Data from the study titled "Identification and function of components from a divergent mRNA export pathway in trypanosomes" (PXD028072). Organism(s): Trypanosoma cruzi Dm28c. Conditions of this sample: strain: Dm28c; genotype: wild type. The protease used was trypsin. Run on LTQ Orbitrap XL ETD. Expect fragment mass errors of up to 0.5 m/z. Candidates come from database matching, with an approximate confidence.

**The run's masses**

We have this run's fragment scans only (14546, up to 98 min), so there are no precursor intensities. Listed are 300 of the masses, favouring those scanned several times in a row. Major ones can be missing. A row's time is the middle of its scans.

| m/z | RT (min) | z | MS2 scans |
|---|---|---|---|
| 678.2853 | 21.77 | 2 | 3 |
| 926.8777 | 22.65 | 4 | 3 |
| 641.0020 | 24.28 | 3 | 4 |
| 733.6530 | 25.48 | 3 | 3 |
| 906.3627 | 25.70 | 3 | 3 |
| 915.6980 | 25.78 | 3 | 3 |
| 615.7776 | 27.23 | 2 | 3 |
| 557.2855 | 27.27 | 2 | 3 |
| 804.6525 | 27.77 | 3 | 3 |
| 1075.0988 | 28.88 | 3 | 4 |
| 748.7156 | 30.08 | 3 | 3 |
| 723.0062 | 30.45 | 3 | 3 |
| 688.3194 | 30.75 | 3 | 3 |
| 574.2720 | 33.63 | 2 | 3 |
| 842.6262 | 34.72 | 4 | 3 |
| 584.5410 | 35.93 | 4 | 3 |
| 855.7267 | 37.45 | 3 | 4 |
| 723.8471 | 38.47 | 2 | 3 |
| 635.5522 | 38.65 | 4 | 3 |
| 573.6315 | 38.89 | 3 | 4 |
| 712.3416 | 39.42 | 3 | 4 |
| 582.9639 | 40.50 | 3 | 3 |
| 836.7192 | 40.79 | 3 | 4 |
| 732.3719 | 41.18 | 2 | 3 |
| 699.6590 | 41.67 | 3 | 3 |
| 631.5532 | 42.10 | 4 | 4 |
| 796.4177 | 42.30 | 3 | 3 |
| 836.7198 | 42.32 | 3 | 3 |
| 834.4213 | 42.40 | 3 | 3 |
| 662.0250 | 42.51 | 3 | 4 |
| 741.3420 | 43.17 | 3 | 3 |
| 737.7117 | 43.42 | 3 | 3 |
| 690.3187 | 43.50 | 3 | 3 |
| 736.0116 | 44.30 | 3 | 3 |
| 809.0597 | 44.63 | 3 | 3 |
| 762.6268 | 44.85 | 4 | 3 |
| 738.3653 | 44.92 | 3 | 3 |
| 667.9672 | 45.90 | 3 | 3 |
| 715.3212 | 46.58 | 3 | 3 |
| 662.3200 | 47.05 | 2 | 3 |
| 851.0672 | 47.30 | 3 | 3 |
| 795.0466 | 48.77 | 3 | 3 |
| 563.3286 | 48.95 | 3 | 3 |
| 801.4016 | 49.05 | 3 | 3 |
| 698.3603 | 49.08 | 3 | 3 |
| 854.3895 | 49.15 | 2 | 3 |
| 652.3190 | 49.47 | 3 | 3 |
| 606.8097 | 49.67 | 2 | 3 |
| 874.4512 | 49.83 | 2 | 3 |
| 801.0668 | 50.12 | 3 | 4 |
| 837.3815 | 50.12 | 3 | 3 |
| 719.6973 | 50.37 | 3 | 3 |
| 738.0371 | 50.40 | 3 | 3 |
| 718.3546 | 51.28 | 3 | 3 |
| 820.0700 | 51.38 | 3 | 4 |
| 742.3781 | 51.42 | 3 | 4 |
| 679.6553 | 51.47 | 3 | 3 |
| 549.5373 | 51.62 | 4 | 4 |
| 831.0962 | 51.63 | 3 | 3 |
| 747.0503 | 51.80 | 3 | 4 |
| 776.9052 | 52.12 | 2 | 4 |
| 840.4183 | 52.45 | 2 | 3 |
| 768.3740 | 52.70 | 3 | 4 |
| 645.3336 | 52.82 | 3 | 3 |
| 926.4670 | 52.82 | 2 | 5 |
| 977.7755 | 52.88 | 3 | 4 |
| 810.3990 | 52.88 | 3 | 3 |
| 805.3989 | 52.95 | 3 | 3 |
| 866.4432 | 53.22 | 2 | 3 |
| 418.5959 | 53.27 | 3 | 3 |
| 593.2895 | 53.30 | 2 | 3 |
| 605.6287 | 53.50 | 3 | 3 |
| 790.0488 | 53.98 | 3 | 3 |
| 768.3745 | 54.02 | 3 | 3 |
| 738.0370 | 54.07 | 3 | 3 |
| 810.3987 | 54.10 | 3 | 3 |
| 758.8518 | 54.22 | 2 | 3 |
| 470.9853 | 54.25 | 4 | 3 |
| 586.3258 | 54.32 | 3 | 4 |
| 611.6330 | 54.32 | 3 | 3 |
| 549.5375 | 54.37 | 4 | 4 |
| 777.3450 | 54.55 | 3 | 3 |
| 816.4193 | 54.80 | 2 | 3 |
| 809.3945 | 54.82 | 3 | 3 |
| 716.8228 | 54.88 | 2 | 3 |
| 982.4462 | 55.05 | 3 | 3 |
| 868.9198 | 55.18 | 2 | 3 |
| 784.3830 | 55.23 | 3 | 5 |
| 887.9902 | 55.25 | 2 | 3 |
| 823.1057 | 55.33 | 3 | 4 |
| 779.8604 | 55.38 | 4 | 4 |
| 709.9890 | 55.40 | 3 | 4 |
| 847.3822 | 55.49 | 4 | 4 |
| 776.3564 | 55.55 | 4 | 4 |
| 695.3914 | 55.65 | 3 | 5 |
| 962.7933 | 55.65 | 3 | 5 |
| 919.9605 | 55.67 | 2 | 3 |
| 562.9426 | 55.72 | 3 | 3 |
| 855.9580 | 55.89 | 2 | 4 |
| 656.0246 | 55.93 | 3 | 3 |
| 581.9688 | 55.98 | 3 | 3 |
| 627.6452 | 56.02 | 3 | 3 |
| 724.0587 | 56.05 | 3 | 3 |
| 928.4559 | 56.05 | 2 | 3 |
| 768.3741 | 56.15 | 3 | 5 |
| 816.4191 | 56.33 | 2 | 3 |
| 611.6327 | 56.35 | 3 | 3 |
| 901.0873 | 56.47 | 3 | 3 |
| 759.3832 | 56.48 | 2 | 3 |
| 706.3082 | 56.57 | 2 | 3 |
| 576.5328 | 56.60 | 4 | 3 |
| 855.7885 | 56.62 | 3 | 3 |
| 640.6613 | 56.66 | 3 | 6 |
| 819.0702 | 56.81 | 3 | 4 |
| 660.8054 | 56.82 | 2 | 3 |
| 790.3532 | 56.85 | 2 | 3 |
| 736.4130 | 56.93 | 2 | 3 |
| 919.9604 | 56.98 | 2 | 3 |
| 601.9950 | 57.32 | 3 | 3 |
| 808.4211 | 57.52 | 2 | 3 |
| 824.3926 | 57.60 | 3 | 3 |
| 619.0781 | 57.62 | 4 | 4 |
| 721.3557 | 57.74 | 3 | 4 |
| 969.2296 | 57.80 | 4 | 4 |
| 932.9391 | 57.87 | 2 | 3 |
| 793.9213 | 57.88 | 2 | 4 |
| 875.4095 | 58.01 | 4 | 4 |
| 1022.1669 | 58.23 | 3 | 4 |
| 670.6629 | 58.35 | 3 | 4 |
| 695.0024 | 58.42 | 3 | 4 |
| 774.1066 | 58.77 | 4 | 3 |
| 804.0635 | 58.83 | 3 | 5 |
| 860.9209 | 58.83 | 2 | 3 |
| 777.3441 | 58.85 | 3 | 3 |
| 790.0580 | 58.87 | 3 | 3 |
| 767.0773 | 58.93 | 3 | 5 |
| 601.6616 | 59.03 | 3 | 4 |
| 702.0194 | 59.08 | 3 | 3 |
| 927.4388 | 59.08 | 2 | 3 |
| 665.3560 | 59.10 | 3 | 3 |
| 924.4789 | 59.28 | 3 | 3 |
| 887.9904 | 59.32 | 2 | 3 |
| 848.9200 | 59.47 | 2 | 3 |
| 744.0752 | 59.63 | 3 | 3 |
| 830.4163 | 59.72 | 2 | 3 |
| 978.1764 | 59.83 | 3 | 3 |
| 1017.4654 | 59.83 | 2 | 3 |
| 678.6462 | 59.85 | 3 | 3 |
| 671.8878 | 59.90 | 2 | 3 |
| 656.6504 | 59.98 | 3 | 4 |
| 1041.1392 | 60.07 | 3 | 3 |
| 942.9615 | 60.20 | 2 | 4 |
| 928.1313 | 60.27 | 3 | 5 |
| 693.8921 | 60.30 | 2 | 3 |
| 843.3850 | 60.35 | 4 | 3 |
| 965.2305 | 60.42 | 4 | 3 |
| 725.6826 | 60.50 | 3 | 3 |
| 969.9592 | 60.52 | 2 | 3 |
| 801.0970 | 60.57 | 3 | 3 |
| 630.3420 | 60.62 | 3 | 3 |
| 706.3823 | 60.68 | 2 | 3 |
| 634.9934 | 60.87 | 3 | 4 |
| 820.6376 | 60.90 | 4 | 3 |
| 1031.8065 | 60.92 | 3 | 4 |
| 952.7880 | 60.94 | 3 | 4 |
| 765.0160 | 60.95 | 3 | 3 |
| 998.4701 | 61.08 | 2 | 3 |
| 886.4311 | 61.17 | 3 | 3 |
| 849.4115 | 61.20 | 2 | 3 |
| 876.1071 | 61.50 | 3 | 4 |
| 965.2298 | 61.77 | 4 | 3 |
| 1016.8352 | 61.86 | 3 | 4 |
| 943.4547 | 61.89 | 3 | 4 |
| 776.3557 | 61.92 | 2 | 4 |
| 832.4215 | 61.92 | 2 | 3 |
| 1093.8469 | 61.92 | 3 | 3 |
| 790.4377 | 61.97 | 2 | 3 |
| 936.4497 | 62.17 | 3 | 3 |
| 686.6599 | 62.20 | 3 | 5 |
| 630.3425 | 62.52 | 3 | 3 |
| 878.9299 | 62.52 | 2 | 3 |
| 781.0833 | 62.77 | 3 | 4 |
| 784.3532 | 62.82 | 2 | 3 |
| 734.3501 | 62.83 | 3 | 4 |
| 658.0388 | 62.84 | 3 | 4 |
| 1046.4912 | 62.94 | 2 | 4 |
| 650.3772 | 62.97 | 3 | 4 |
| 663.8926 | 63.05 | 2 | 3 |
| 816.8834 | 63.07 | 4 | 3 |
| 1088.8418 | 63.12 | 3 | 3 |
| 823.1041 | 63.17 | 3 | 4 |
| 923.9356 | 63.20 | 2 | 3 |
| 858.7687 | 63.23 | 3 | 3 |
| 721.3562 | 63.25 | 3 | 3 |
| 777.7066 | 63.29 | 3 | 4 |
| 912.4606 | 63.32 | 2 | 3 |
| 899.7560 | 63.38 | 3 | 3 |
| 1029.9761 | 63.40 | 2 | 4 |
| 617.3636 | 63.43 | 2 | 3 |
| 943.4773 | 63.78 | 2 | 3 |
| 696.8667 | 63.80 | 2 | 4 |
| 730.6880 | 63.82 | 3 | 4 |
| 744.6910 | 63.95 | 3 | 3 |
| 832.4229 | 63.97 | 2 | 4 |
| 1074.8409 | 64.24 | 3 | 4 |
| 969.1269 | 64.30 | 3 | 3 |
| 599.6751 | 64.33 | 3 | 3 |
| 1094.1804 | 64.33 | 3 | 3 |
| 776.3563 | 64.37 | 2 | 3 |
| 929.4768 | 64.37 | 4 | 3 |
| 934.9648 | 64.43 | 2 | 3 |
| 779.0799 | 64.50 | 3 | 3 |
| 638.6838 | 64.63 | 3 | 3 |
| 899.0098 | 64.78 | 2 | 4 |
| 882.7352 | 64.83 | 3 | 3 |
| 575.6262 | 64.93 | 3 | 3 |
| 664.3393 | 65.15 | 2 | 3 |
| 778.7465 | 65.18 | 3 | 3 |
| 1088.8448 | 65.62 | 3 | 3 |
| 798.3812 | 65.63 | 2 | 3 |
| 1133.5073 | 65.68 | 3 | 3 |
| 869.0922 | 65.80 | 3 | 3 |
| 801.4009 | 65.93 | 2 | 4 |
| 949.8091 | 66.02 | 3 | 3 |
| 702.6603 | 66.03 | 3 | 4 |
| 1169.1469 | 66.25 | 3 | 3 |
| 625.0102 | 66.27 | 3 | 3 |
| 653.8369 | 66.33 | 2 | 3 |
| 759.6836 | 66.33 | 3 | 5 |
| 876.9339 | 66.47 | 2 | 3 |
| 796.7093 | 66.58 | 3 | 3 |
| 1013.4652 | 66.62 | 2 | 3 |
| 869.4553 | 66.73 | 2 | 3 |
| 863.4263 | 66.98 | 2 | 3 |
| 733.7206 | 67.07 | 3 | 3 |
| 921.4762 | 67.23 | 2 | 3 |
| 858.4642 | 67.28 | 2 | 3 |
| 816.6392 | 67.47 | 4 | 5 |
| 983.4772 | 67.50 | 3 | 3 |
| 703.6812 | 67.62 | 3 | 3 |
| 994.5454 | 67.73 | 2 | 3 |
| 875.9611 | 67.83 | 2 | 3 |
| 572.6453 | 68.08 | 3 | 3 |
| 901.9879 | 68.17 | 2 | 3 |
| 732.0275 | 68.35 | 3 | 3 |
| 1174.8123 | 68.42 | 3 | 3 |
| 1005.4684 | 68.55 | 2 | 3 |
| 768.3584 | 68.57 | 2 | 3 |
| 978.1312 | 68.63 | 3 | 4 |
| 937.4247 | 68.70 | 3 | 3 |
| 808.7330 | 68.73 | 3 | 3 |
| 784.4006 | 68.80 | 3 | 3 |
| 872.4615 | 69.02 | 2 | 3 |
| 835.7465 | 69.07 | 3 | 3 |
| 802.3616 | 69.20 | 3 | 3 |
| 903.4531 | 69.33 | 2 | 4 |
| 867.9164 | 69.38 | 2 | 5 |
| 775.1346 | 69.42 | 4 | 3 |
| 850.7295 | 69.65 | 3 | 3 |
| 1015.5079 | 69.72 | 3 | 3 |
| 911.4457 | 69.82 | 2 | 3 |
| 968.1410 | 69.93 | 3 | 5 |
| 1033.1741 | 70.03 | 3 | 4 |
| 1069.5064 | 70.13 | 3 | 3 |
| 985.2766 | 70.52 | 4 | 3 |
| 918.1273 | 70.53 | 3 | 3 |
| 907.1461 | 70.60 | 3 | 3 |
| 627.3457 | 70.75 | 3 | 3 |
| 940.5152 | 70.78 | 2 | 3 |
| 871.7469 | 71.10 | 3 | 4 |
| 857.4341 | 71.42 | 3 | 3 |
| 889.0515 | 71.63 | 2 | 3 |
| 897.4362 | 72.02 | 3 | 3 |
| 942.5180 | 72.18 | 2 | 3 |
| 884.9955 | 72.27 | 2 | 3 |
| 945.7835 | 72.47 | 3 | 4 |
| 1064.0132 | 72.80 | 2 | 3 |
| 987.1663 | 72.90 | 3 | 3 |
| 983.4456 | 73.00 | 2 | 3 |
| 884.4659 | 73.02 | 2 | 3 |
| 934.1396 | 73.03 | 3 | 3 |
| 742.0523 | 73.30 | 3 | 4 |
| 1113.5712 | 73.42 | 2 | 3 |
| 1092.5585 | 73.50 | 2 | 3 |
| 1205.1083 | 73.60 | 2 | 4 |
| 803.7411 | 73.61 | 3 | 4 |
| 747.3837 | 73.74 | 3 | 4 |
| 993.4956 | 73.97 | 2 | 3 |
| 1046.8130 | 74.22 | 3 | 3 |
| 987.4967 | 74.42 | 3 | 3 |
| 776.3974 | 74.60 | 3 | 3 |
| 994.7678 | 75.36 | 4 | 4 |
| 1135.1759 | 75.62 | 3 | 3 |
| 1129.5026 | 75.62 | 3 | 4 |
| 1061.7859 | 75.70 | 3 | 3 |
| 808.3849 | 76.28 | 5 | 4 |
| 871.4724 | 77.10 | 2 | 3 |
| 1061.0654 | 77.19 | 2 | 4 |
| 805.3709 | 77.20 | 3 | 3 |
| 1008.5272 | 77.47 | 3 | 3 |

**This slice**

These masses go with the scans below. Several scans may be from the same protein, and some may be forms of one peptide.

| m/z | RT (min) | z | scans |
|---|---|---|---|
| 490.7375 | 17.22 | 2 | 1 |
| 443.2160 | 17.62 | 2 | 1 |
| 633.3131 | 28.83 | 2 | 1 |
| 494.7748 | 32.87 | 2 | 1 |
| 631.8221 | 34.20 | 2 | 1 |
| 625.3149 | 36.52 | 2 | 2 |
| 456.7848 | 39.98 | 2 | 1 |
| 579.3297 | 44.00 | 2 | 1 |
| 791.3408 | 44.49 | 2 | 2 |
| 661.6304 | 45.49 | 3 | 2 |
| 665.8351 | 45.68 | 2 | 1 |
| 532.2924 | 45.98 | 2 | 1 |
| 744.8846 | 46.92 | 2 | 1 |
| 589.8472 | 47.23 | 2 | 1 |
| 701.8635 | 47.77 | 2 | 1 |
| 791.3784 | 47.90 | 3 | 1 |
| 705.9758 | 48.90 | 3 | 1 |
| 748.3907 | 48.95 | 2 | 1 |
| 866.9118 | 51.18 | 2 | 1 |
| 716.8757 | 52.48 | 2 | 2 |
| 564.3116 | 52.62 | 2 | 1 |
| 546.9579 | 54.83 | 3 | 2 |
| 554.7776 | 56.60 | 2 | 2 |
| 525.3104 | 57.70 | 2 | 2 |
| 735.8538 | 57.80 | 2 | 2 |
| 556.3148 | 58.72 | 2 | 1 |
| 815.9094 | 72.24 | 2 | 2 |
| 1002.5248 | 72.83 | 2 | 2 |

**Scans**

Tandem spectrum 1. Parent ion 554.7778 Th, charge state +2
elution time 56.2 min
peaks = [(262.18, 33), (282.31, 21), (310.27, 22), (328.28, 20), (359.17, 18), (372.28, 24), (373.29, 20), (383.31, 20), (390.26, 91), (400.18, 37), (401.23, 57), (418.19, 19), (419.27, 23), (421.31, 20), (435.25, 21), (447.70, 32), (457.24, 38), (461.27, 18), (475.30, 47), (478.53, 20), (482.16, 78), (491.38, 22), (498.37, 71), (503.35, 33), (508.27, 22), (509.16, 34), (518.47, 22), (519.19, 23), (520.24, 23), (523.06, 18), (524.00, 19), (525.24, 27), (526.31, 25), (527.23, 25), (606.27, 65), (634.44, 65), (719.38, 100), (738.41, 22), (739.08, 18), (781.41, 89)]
Peptide call: (ac)-ATLM(ox)MLQSR (confidence 99%)
Interpreted peaks:
mz,ion
719.38,b6
390.26,y3
781.41,y6
498.37,y8++
606.27,b5
634.44,y5
475.30,b4
457.24,b4-H2O
262.18,y2
503.35,y4
447.70,y7++
372.28,y3-H2O
310.27,b3-H2O
328.28,b3

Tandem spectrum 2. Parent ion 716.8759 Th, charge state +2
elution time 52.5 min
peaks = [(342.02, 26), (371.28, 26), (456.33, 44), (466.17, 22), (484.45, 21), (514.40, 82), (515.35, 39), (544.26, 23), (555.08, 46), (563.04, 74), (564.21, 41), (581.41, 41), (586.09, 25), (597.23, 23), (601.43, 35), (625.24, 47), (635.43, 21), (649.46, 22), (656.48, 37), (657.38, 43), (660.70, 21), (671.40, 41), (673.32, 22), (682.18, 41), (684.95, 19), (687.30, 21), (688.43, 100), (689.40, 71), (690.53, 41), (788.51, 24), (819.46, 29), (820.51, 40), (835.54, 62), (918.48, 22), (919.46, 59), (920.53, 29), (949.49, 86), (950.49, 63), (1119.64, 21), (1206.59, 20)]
Peptide call: ALEGINFSSPIER (confidence 99%)
Interpreted peaks:
mz,ion
688.43,y6
949.49,y8
514.40,y4
950.49,y8 isotope
835.54,y7
919.46,b9
456.33,a5
581.41,b6-NH3
601.43,y5
920.53,b9 isotope
371.28,b4
484.45,b5
1119.64,y10

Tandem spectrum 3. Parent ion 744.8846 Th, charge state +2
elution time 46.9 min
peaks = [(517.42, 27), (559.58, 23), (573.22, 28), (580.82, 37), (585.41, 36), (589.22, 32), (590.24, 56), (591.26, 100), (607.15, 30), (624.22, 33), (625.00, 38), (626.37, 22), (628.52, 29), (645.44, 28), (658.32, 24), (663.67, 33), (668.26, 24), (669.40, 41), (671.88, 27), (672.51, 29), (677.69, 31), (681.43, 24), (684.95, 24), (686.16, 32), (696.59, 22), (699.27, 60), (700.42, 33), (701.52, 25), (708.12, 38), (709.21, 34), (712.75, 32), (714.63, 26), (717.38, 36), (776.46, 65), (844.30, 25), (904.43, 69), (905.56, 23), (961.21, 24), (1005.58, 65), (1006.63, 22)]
Peptide call: GAINQTQMQWLAK (confidence 99%)
Interpreted peaks:
mz,ion
904.43,y7
1005.58,y8
776.46,y6
585.41,b6
645.44,y5
517.42,y4
844.30,b8
905.56,y7 isotope
1006.63,y8 isotope

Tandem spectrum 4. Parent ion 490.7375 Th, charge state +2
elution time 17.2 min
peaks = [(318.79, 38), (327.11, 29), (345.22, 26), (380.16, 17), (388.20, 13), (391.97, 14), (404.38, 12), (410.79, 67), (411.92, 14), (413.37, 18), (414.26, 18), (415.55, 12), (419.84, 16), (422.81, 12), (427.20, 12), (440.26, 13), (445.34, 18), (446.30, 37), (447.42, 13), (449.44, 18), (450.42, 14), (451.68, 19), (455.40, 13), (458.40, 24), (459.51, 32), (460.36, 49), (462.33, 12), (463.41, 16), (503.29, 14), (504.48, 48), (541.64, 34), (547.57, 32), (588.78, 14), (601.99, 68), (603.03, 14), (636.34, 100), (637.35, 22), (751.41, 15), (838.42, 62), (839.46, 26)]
Peptide call: AASDPSYAAK (confidence 90%)
Interpreted peaks:
mz,ion
636.34,y6
838.42,y8
318.79,y6++
327.11,b4-H2O
345.22,b4
839.46,y8 isotope
637.35,y6 isotope
419.84,y8++
751.41,y7
455.40,y9++

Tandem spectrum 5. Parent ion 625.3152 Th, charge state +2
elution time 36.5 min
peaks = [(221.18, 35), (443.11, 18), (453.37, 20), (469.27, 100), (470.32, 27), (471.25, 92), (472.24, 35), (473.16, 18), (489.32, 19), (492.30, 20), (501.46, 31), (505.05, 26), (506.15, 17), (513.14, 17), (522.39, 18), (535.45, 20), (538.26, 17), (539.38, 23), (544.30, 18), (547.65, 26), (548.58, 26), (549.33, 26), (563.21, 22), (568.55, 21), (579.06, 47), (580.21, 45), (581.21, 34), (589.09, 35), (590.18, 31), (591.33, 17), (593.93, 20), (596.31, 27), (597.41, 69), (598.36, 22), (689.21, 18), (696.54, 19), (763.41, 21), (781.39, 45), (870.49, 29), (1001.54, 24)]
Peptide call: TFMSSVQPPQK (confidence 99%)
Interpreted peaks:
mz,ion
469.27,y4
597.41,y5
781.39,b7
221.18,a2
501.46,y9++
870.49,y8
470.32,y4 isotope
1001.54,y9
598.36,y5 isotope
763.41,b7-H2O
492.30,y9-H2O++
696.54,y6

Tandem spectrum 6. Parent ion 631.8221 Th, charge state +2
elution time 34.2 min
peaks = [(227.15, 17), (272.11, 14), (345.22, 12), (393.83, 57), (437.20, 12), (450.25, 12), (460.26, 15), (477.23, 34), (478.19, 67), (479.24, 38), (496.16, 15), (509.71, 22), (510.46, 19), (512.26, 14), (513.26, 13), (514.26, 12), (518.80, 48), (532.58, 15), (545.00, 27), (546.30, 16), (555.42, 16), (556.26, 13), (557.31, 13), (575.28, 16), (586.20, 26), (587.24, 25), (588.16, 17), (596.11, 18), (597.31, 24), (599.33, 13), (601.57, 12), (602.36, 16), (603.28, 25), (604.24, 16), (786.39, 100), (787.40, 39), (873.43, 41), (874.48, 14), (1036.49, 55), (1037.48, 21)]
Peptide call: LLYSPSGGSEPR (confidence 99%)
Interpreted peaks:
mz,ion
786.39,y8
393.83,y8++
1036.49,y10
518.80,y10++
873.43,y9
787.40,y8 isotope
477.23,b4
1037.48,y10 isotope
227.15,b2
602.36,y6
546.30,a5
575.28,y11++
460.26,b4-NH3
874.48,y9 isotope
272.11,y2
345.22,y7++
437.20,y9++

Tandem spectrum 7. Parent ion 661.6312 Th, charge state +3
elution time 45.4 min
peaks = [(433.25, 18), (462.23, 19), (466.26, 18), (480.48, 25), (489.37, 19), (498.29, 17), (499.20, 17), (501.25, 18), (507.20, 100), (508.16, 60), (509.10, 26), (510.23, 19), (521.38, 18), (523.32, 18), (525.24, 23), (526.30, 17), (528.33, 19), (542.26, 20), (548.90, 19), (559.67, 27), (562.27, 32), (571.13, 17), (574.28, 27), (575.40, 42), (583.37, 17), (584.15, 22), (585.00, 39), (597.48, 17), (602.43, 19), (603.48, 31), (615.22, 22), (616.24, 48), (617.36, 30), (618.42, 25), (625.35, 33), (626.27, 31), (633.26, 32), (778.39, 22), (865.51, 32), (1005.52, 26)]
Peptide call: AFAGNAC(cam)EIALSSEEEER (confidence 90%)
Interpreted peaks:
mz,ion
562.27,y4
865.51,y7
603.48,b12++
1005.52,b10
525.24,y9++
778.39,y6
433.25,y3

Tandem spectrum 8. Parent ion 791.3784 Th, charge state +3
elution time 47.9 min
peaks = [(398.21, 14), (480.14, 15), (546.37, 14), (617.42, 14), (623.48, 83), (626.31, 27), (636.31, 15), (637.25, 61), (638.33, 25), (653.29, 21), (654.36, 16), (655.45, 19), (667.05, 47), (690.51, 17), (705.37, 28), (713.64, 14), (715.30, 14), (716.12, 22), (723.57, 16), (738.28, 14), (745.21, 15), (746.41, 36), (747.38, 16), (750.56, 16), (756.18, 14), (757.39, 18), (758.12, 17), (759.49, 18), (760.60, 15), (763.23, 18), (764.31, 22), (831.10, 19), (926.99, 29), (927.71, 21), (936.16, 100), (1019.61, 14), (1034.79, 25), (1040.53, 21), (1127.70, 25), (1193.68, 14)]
Peptide call: DNSGQPITNLSPEDGTEAQLSAK (confidence 90%)
Interpreted peaks:
mz,ion
936.16,y18++
623.48,y12++
667.05,y13++
746.41,y7
1034.79,b20++
1127.70,b11
1040.53,b10
831.10,y16++
763.23,b15++
723.57,y14++
747.38,y7 isotope
1019.61,y10
617.42,y6
546.37,y5

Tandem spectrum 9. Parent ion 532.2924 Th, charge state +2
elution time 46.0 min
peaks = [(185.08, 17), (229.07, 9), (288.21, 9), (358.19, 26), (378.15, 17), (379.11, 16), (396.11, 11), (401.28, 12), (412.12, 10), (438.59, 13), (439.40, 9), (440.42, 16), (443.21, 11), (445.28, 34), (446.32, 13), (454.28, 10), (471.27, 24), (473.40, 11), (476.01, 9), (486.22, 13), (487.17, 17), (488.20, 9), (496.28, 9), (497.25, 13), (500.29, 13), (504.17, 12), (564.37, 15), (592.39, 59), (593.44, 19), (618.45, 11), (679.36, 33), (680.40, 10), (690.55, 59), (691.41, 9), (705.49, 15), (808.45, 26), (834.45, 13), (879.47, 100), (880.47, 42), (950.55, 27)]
Peptide call: IAAEDYILR (confidence 99%)
Interpreted peaks:
mz,ion
879.47,y7
880.47,y7 isotope
679.36,y5
950.55,y8
808.45,y6
185.08,b2
440.42,y7++
564.37,y4
500.29,b5
401.28,y3
680.40,y5 isotope
476.01,y8++
288.21,y2

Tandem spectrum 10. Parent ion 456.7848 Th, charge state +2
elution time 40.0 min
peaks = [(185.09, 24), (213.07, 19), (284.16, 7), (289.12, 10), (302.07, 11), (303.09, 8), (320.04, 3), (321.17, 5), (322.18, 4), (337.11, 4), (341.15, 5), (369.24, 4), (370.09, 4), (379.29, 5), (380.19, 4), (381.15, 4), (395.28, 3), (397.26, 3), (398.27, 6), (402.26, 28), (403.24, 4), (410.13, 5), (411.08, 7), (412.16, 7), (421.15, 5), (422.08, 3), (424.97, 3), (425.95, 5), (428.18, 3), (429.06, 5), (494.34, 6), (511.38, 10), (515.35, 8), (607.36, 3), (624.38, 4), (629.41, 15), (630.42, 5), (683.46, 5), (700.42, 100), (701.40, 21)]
Peptide call: VIANLLNR (confidence 99%)
Interpreted peaks:
mz,ion
700.42,y6
402.26,y3
185.09,a2
701.40,y6 isotope
213.07,b2
629.41,y5
511.38,b5
289.12,y2
515.35,y4
284.16,b3
398.27,b4
494.34,b5-NH3
683.46,y6-NH3
630.42,y5 isotope
381.15,b4-NH3
403.24,y3 isotope
624.38,b6
607.36,b6-NH3

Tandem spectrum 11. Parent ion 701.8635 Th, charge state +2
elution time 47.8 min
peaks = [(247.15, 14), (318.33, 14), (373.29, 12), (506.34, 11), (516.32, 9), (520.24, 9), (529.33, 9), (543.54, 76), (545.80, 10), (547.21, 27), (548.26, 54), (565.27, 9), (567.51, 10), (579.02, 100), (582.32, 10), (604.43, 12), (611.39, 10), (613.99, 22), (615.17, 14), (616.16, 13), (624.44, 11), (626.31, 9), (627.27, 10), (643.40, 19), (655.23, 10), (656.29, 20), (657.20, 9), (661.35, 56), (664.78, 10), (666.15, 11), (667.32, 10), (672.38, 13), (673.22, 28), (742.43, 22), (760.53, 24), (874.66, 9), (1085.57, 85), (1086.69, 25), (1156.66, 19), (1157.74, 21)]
Peptide call: VFAPDLVGENDVK (confidence 99%)
Interpreted peaks:
mz,ion
579.02,y11++
1085.57,y10
543.54,y10++
661.35,y6
1086.69,y10 isotope
760.53,y7
742.43,b7
1157.74,b11
1156.66,y11
643.40,b6
318.33,b3
247.15,b2
604.43,y5

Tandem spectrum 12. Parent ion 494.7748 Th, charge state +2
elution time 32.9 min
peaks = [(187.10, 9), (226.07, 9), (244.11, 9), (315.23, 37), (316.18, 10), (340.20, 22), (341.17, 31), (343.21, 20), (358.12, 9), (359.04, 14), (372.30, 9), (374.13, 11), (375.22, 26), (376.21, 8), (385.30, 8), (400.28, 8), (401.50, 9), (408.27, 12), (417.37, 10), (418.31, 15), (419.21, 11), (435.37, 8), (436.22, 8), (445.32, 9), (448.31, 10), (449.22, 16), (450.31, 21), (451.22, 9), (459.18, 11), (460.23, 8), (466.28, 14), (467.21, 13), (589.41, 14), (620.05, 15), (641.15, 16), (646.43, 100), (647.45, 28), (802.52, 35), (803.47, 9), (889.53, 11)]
Peptide call: VSGVGVDSIR (confidence 99%)
Interpreted peaks:
mz,ion
646.43,y6
315.23,a4
802.52,y8
647.45,y6 isotope
375.22,y3
343.21,b4
589.41,y5
889.53,y9
187.10,b2
244.11,b3
445.32,y9++
803.47,y8 isotope
372.30,a5
376.21,y3 isotope
400.28,b5

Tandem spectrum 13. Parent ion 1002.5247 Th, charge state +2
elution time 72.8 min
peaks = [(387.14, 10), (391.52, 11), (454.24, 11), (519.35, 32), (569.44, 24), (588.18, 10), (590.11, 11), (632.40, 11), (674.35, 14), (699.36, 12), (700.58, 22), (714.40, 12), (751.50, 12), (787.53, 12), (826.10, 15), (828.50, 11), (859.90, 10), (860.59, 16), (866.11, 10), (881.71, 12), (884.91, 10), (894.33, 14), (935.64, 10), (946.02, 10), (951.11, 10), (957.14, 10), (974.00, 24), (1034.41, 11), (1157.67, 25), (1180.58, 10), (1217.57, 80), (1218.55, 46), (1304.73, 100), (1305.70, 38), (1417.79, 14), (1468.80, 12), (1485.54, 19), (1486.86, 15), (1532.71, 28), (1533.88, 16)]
Peptide call: SIN(deam)GVDISPFINNLPFQK (confidence 90%)
Interpreted peaks:
mz,ion
1304.73,y11
1217.57,y10
1218.55,y10 isotope
1305.70,y11 isotope
519.35,y4
1532.71,y13
569.44,b6-H2O
700.58,b7 or y12-H2O++
1533.88,y13 isotope
860.59,y7
1417.79,y12
1468.80,b14-NH3
787.53,b8
454.24,b5-H2O
632.40,y5

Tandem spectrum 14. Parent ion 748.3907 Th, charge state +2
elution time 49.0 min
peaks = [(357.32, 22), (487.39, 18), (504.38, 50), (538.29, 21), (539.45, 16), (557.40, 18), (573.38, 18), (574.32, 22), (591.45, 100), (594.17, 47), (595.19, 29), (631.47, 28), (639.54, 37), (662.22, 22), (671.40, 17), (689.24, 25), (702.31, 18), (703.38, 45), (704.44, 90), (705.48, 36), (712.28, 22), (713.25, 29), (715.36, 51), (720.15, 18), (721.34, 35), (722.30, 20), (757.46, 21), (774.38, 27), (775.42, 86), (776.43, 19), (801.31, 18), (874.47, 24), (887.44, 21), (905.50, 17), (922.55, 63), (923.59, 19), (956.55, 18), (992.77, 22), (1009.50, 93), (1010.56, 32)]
Peptide call: SLTNASFALSETVR (confidence 90%)
Interpreted peaks:
mz,ion
591.45,y5
1009.50,y9
704.44,y6
775.42,y7
922.55,y8
504.38,y4
703.38,b7-H2O
705.48,y6 isotope
721.34,b7
1010.56,y9 isotope
774.38,b8-H2O
357.32,y3-H2O
574.32,b6
757.46,y7-H2O
887.44,b9-H2O
722.30,b7 isotope
776.43,y7 isotope
923.59,y8 isotope
487.39,b5
573.38,y5-H2O
557.40,b6-NH3
905.50,b9

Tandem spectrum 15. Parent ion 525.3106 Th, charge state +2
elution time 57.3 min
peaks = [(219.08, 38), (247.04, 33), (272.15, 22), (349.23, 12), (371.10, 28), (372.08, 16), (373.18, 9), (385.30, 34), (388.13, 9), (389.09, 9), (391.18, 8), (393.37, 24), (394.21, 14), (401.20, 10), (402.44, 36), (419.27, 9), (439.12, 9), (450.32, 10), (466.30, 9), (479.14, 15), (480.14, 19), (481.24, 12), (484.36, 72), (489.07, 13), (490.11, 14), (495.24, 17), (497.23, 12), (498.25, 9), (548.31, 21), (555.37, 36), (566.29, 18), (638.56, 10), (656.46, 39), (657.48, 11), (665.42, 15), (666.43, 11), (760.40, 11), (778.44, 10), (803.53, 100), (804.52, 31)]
Peptide call: FVFTAVLPR (confidence 99%)
Interpreted peaks:
mz,ion
803.53,y7
484.36,y4
656.46,y6
219.08,a2
555.37,y5
402.44,y7++
385.30,y3
247.04,b2
804.52,y7 isotope
272.15,y2
548.31,b5-H2O
566.29,b5
495.24,b4
665.42,b6
394.21,b3
760.40,b7-H2O
657.48,y6 isotope
778.44,b7

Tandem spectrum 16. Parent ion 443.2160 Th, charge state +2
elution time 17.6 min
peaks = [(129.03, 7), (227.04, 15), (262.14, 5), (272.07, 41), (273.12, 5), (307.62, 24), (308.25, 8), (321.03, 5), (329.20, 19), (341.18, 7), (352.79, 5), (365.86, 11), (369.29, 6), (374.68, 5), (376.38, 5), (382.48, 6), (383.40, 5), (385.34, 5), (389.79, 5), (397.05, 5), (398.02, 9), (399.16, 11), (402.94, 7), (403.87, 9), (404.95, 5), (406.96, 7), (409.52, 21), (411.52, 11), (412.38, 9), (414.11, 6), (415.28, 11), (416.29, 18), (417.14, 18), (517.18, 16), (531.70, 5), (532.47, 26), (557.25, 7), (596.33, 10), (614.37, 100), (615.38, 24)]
Peptide call: no peptide assigned

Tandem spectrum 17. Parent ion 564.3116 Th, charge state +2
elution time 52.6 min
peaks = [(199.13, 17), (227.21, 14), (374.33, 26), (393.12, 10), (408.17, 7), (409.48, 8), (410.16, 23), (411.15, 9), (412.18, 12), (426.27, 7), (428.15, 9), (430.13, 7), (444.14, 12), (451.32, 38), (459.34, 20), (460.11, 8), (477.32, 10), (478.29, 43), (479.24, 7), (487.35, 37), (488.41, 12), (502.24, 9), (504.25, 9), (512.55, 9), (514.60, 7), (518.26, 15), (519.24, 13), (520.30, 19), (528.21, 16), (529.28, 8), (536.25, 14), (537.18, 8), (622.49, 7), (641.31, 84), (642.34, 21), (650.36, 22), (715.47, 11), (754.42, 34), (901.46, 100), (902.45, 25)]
Peptide call: LIFLYPM(ox)SK (confidence 98%)
Interpreted peaks:
mz,ion
901.46,y7
641.31,y5
478.29,y4
451.32,y7++
487.35,b4
754.42,y6
374.33,b3
902.45,y7 isotope
650.36,b5
642.34,y5 isotope
459.34,a4
199.13,a2
227.21,b2
488.41,b4 isotope
479.24,y4 isotope
622.49,a5

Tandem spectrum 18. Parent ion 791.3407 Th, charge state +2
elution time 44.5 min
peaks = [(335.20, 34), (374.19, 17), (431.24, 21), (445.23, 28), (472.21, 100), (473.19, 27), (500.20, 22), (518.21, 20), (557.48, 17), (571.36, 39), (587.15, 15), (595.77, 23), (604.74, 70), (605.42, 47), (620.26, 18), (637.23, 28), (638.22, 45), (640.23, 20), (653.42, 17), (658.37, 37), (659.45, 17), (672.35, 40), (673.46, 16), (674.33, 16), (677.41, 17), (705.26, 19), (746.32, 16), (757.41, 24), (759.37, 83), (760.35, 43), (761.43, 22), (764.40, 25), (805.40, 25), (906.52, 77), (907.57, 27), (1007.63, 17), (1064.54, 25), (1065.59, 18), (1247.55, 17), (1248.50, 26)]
Peptide call: (pyro)-QFDGSGTFSTVHC(cam)R (confidence 99%)
Interpreted peaks:
mz,ion
472.21,y3
759.37,y6
906.52,y7
604.74,y11++
760.35,y6 isotope
672.35,y5
571.36,y4
658.37,b7-H2O
335.20,y2
907.57,y7 isotope
473.19,y3 isotope
1064.54,y9
805.40,b8-H2O
595.77,y11-H2O++
500.20,b5-H2O
431.24,b4
518.21,b5
1065.59,y9 isotope
1007.63,y8
1247.55,b12
659.45,b7-H2O isotope
653.42,y12-H2O++
374.19,b3
673.46,y5 isotope

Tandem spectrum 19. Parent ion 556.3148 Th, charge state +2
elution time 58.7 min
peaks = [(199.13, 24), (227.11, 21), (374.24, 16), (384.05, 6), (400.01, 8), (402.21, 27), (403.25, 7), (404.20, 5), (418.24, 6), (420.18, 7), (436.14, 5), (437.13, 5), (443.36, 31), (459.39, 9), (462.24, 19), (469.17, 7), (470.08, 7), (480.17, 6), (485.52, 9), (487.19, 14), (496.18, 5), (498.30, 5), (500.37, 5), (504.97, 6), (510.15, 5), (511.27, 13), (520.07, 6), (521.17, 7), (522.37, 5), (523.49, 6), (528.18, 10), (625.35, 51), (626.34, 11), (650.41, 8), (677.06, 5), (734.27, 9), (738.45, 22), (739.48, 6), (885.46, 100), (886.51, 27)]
Relative to scan 17, this peptide measures about 15.99 Da lighter. The peaks in common include that scan's b2, b3, b4 and b5. Shifted by that mass, divided by the ion's charge: that scan's y4 to 462.24, y5 to 625.35, y6 to 738.45, y7 to 885.46, y7++ to 443.36.
Peptide call: LIFLYPMSK (confidence 99%)
Interpreted peaks:
mz,ion
885.46,y7
625.35,y5
443.36,y7++
886.51,y7 isotope
199.13,a2
738.45,y6
227.11,b2
462.24,y4
374.24,b3
487.19,b4
626.34,y5 isotope
650.41,b5
739.48,y6 isotope

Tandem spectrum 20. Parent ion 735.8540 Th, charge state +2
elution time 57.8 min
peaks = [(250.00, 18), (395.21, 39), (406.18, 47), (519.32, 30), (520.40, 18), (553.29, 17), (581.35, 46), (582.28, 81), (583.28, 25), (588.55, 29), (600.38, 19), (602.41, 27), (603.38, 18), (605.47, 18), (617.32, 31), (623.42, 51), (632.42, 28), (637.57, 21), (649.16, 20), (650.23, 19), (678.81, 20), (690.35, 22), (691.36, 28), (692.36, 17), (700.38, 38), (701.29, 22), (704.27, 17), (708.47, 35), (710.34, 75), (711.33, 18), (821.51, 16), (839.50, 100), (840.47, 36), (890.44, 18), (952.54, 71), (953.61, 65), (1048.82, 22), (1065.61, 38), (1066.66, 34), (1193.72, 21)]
Peptide call: NYQILEEWYGR (confidence 99%)
Interpreted peaks:
mz,ion
839.50,y6
710.34,y5
952.54,y7
406.18,b3
581.35,y4
395.21,y3
1065.61,y8
840.47,y6 isotope
519.32,b4
588.55,y9-H2O++
632.42,b5
1193.72,y9
678.81,y10++
711.33,y5 isotope
890.44,b7
821.51,y6-H2O

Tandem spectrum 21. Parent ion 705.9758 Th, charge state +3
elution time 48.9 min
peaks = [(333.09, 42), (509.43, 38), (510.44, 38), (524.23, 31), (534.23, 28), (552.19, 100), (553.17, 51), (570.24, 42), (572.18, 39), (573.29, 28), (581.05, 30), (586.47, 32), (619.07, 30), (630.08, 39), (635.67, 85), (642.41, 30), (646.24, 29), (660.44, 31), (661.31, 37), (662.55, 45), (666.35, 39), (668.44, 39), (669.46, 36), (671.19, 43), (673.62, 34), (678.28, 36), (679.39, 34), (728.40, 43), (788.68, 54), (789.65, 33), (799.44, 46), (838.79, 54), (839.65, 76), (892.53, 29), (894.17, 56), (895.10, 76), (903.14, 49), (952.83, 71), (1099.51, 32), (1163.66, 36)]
Peptide call: (ac)-AVVQTHC(cam)FNWMDHDGTR (confidence 90%)
Interpreted peaks:
mz,ion
952.83,y15++
788.68,y12++
838.79,y13++
903.14,y14++
333.09,y3
668.44,y16+++
509.43,y8++
678.28,b6
1099.51,b9
892.53,b14++

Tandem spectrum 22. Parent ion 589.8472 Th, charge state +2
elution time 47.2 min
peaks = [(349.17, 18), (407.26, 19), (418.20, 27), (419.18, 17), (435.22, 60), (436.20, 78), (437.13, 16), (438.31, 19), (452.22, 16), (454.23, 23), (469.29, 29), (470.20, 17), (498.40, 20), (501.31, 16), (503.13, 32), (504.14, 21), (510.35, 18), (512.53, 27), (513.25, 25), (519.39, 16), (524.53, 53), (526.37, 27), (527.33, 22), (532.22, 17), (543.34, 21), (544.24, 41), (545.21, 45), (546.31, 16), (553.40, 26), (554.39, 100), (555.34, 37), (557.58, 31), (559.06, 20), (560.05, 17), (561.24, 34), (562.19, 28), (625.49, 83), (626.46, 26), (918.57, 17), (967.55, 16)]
Peptide call: ALANRVPPVEL (confidence 90%)
Interpreted peaks:
mz,ion
554.39,y5
625.49,b6
524.53,b10++
555.34,y5 isotope
526.37,b5
626.46,b6 isotope
918.57,b9

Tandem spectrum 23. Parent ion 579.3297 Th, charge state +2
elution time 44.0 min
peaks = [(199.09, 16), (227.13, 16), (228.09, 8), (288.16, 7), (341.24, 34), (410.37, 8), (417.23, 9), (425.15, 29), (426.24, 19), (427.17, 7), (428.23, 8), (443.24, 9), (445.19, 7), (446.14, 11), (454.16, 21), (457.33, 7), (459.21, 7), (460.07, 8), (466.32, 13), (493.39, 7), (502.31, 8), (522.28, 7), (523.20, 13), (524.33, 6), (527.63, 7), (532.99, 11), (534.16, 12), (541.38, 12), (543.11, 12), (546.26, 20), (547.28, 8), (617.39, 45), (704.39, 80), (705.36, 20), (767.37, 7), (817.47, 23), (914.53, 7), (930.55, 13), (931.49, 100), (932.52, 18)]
Peptide call: IINLSAEEIR (confidence 99%)
Interpreted peaks:
mz,ion
931.49,y8
704.39,y6
617.39,y5
341.24,b3
817.47,y7
705.36,y6 isotope
546.26,y4
932.52,y8 isotope
199.09,a2
227.13,b2
466.32,y8++
541.38,b5
417.23,y3
547.28,y4 isotope
457.33,y8-H2O++
288.16,y2
914.53,y8-NH3

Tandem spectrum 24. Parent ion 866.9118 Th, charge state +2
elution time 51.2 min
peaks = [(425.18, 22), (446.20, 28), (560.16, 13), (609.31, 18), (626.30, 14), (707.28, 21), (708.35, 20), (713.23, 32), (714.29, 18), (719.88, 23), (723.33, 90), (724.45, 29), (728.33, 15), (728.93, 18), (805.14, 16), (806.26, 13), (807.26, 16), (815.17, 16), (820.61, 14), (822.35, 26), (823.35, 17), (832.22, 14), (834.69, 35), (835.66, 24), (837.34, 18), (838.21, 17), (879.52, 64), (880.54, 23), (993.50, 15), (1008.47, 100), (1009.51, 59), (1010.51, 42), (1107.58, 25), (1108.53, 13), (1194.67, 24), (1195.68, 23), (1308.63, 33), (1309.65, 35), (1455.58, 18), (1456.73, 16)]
Peptide call: NYFNSVEGVNYGELK (confidence 99%)
Interpreted peaks:
mz,ion
1008.47,y9
723.33,y6
879.52,y8
1009.51,y9 isotope
1308.63,y12
724.45,y6 isotope
446.20,y4
822.35,y7
1107.58,y10
1194.67,y11
880.54,y8 isotope
1195.68,y11 isotope
425.18,b3
707.28,b6-H2O
1455.58,b13-H2O or y13
609.31,y5
837.34,b7-NH3
823.35,y7 isotope
993.50,b9-NH3
728.33,y13++
626.30,b5
1108.53,y10 isotope

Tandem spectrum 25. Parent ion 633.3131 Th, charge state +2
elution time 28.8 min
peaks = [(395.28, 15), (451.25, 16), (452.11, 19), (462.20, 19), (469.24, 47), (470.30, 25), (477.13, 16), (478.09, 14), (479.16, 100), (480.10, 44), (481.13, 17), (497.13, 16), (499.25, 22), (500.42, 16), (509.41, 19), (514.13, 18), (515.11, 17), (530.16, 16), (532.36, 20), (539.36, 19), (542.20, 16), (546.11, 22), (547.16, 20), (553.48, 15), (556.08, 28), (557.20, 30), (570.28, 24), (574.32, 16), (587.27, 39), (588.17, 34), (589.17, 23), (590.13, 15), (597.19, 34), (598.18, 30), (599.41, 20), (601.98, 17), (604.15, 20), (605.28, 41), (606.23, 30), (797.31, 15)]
Against scan 5, this peptide measures about 16.00 Da heavier. The peaks in common include that scan's y4 and y5. Shifted by that mass, divided by the ion's charge: that scan's b7 to 797.31, y9++ to 509.41.
Peptide call: TFM(ox)SSVQPPQK (confidence 90%)
Interpreted peaks:
mz,ion
469.24,y4
597.19,y5
570.28,b5
509.41,y9++
451.25,y4-H2O
797.31,b7

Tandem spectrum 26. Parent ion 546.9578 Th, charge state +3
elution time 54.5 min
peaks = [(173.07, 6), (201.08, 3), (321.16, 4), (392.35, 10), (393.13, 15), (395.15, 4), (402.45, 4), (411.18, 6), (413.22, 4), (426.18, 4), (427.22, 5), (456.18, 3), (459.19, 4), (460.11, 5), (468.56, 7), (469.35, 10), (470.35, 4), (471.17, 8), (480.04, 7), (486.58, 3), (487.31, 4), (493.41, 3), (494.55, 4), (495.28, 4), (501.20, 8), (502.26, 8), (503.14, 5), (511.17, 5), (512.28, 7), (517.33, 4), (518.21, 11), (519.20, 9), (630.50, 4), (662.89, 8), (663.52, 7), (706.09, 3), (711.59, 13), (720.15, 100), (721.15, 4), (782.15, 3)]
Peptide call: SLNNQFASFIDKVR (confidence 80%)
Interpreted peaks:
mz,ion
720.15,y12++
518.21,y13+++
662.89,y11++
411.18,b4-H2O
173.07,a2
517.33,y4
630.50,y5
402.45,y3
201.08,b2

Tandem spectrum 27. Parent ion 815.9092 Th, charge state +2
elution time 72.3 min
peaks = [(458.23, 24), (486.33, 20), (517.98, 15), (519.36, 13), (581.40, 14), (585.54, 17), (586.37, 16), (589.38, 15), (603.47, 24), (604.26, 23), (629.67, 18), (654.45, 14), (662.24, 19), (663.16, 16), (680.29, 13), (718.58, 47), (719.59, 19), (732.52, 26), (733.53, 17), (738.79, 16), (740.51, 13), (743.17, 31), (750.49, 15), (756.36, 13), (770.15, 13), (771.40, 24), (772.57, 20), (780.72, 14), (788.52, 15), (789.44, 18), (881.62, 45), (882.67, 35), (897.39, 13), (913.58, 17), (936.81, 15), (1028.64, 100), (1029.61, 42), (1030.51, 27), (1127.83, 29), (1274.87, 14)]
Peptide call: ENIFVFYAETLER (confidence 99%)
Interpreted peaks:
mz,ion
1028.64,y8
718.58,y6
881.62,y7
1029.61,y8 isotope
1127.83,y9
732.52,b6-H2O
603.47,b5
486.33,b4-H2O
719.59,y6 isotope
585.54,b5-H2O
913.58,b7
750.49,b6
1274.87,y10

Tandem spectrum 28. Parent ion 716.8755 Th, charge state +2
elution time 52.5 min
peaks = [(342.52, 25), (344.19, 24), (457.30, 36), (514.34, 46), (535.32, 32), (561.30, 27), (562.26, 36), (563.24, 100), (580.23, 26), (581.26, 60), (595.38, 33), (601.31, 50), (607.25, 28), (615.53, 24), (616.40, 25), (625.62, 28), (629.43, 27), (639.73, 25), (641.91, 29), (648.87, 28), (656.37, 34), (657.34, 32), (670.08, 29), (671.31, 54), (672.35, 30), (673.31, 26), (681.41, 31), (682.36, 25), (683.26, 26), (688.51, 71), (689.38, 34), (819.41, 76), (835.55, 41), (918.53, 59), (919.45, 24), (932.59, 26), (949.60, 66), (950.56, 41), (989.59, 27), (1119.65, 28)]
The same precursor as scan 2 and at about the same time. Recurring here: that scan's y4, y5, y6, y7, y8 and y10.
Peptide call: ALEGINFSSPIER (confidence 99%)
Interpreted peaks:
mz,ion
688.51,y6
949.60,y8
601.31,y5
514.34,y4
835.55,y7
950.56,y8 isotope
689.38,y6 isotope
681.41,y12++
1119.65,y10
932.59,y8-NH3

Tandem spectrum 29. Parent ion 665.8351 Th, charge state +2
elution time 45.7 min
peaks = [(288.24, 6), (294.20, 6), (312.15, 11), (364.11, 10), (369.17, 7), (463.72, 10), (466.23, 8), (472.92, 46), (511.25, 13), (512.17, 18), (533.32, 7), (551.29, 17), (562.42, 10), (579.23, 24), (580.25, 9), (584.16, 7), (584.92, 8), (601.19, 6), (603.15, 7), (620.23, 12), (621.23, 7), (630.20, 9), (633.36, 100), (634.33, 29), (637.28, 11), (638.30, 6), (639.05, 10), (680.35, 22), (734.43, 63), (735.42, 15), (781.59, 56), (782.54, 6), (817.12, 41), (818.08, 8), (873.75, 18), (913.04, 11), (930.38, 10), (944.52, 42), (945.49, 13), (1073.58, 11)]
Peptide call: EQEPITPFVDR (confidence 99%)
Interpreted peaks:
mz,ion
633.36,y5
734.43,y6
472.92,y8++
944.52,y8
634.33,y5 isotope
579.23,b5-H2O
680.35,b6-H2O
735.42,y6 isotope
945.49,y8 isotope
1073.58,y9
466.23,b4-H2O
369.17,b3-H2O
601.19,y10++

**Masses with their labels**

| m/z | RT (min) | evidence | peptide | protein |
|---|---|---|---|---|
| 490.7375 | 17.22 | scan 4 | AASDPSYAAK | Uncharacterized protein (V5AZ24) |
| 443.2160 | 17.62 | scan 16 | not assigned | - |
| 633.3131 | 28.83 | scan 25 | TFM(ox)SSVQPPQK | Mitochondrial RNA binding complex 1 subunit (V5BHU4) |
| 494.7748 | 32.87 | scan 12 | VSGVGVDSIR | Mitochondrial RNA binding complex 1 subunit (V5BHU4) |
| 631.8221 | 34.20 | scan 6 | LLYSPSGGSEPR | Mitochondrial RNA binding complex 1 subunit (V5BHU4) |
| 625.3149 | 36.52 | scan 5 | TFMSSVQPPQK | Mitochondrial RNA binding complex 1 subunit (V5BHU4) |
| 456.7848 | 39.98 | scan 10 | VIANLLNR | Amidinotransferase (V5B5E2) |
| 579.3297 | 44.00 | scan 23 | IINLSAEEIR | Amidinotransferase (V5B5E2) |
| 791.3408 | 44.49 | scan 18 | (pyro)-QFDGSGTFSTVHC(cam)R | Mitochondrial RNA binding complex 1 subunit (V5BHU4) |
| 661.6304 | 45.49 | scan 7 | AFAGNAC(cam)EIALSSEEEER | Amidinotransferase (V5B5E2) |
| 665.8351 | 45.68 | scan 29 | EQEPITPFVDR | Mitochondrial RNA binding complex 1 subunit (V5BHU4) |
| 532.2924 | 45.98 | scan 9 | IAAEDYILR | Mitochondrial RNA binding complex 1 subunit (V5BHU4) |
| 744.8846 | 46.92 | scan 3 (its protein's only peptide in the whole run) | GAINQTQMQWLAK | Protein tyrosine phosphatase PRL-1 (V5B959) (rests on one peptide) |
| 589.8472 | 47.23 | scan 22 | ALANRVPPVEL | Uncharacterized protein (V5AZ24) |
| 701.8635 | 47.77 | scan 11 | VFAPDLVGENDVK | Putative inositol 5-phosphatase 1 (A0A2V2VED7) |
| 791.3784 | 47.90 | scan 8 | DNSGQPITNLSPEDGTEAQLSAK | Uncharacterized protein (V5AZ24) |
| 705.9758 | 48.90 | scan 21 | (ac)-AVVQTHC(cam)FNWMDHDGTR | Uncharacterized protein (V5AZ24) |
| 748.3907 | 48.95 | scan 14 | SLTNASFALSETVR | Mitochondrial RNA binding complex 1 subunit (V5BHU4) |
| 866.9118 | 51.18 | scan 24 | NYFNSVEGVNYGELK | Mitochondrial RNA binding complex 1 subunit (V5BHU4) |
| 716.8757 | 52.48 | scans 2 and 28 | ALEGINFSSPIER | Putative inositol 5-phosphatase 1 (A0A2V2VED7) |
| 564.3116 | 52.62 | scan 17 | LIFLYPM(ox)SK | Amidinotransferase (V5B5E2) |
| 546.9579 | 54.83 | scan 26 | SLNNQFASFIDKVR (uncertain) | KRT1 of Homo sapiens (or a close relative), a contaminant, if the peptide is right |
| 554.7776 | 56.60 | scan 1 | (ac)-ATLM(ox)MLQSR | Amidinotransferase (V5B5E2) |
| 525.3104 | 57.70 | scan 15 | FVFTAVLPR | Amidinotransferase (V5B5E2) |
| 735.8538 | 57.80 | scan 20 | NYQILEEWYGR | Amidinotransferase (V5B5E2) |
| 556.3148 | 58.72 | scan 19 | LIFLYPMSK | Amidinotransferase (V5B5E2) |
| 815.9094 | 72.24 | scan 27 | ENIFVFYAETLER | Amidinotransferase (V5B5E2) |
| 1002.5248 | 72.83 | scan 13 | SIN(deam)GVDISPFINNLPFQK | Mitochondrial RNA binding complex 1 subunit (V5BHU4) |

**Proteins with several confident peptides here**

- Scans 1, 7, 10, 15, 17, 19, 20, 23 and 27: 8 peptides of Amidinotransferase (TCDM_02841, V5B5E2). These scans cover residues 2-10, 105-113, 200-208, 265-292, 309-332 and 370-377 of its 377 residues.
- Scans 2, 11 and 28: 2 peptides of Putative inositol 5-phosphatase 1 (C3747_284g18, A0A2V2VED7). These scans cover residues 755-767 and 2071-2083 of its 2561 residues.
- Scans 4, 8, 21 and 22: 4 peptides of Uncharacterized protein (TCDM_05339, V5AZ24). These scans cover residues 2-18, 221-230, 238-260 and 289-299 of its 299 residues.
- Scans 5, 6, 9, 12, 13, 14, 18, 24, 25 and 29: 9 peptides of Mitochondrial RNA binding complex 1 subunit (TCDM_03925, V5BHU4). These scans cover residues 52-80, 125-133, 352-369, 425-435, 485-495, 507-520, 528-537 and 587-598 of its 662 residues.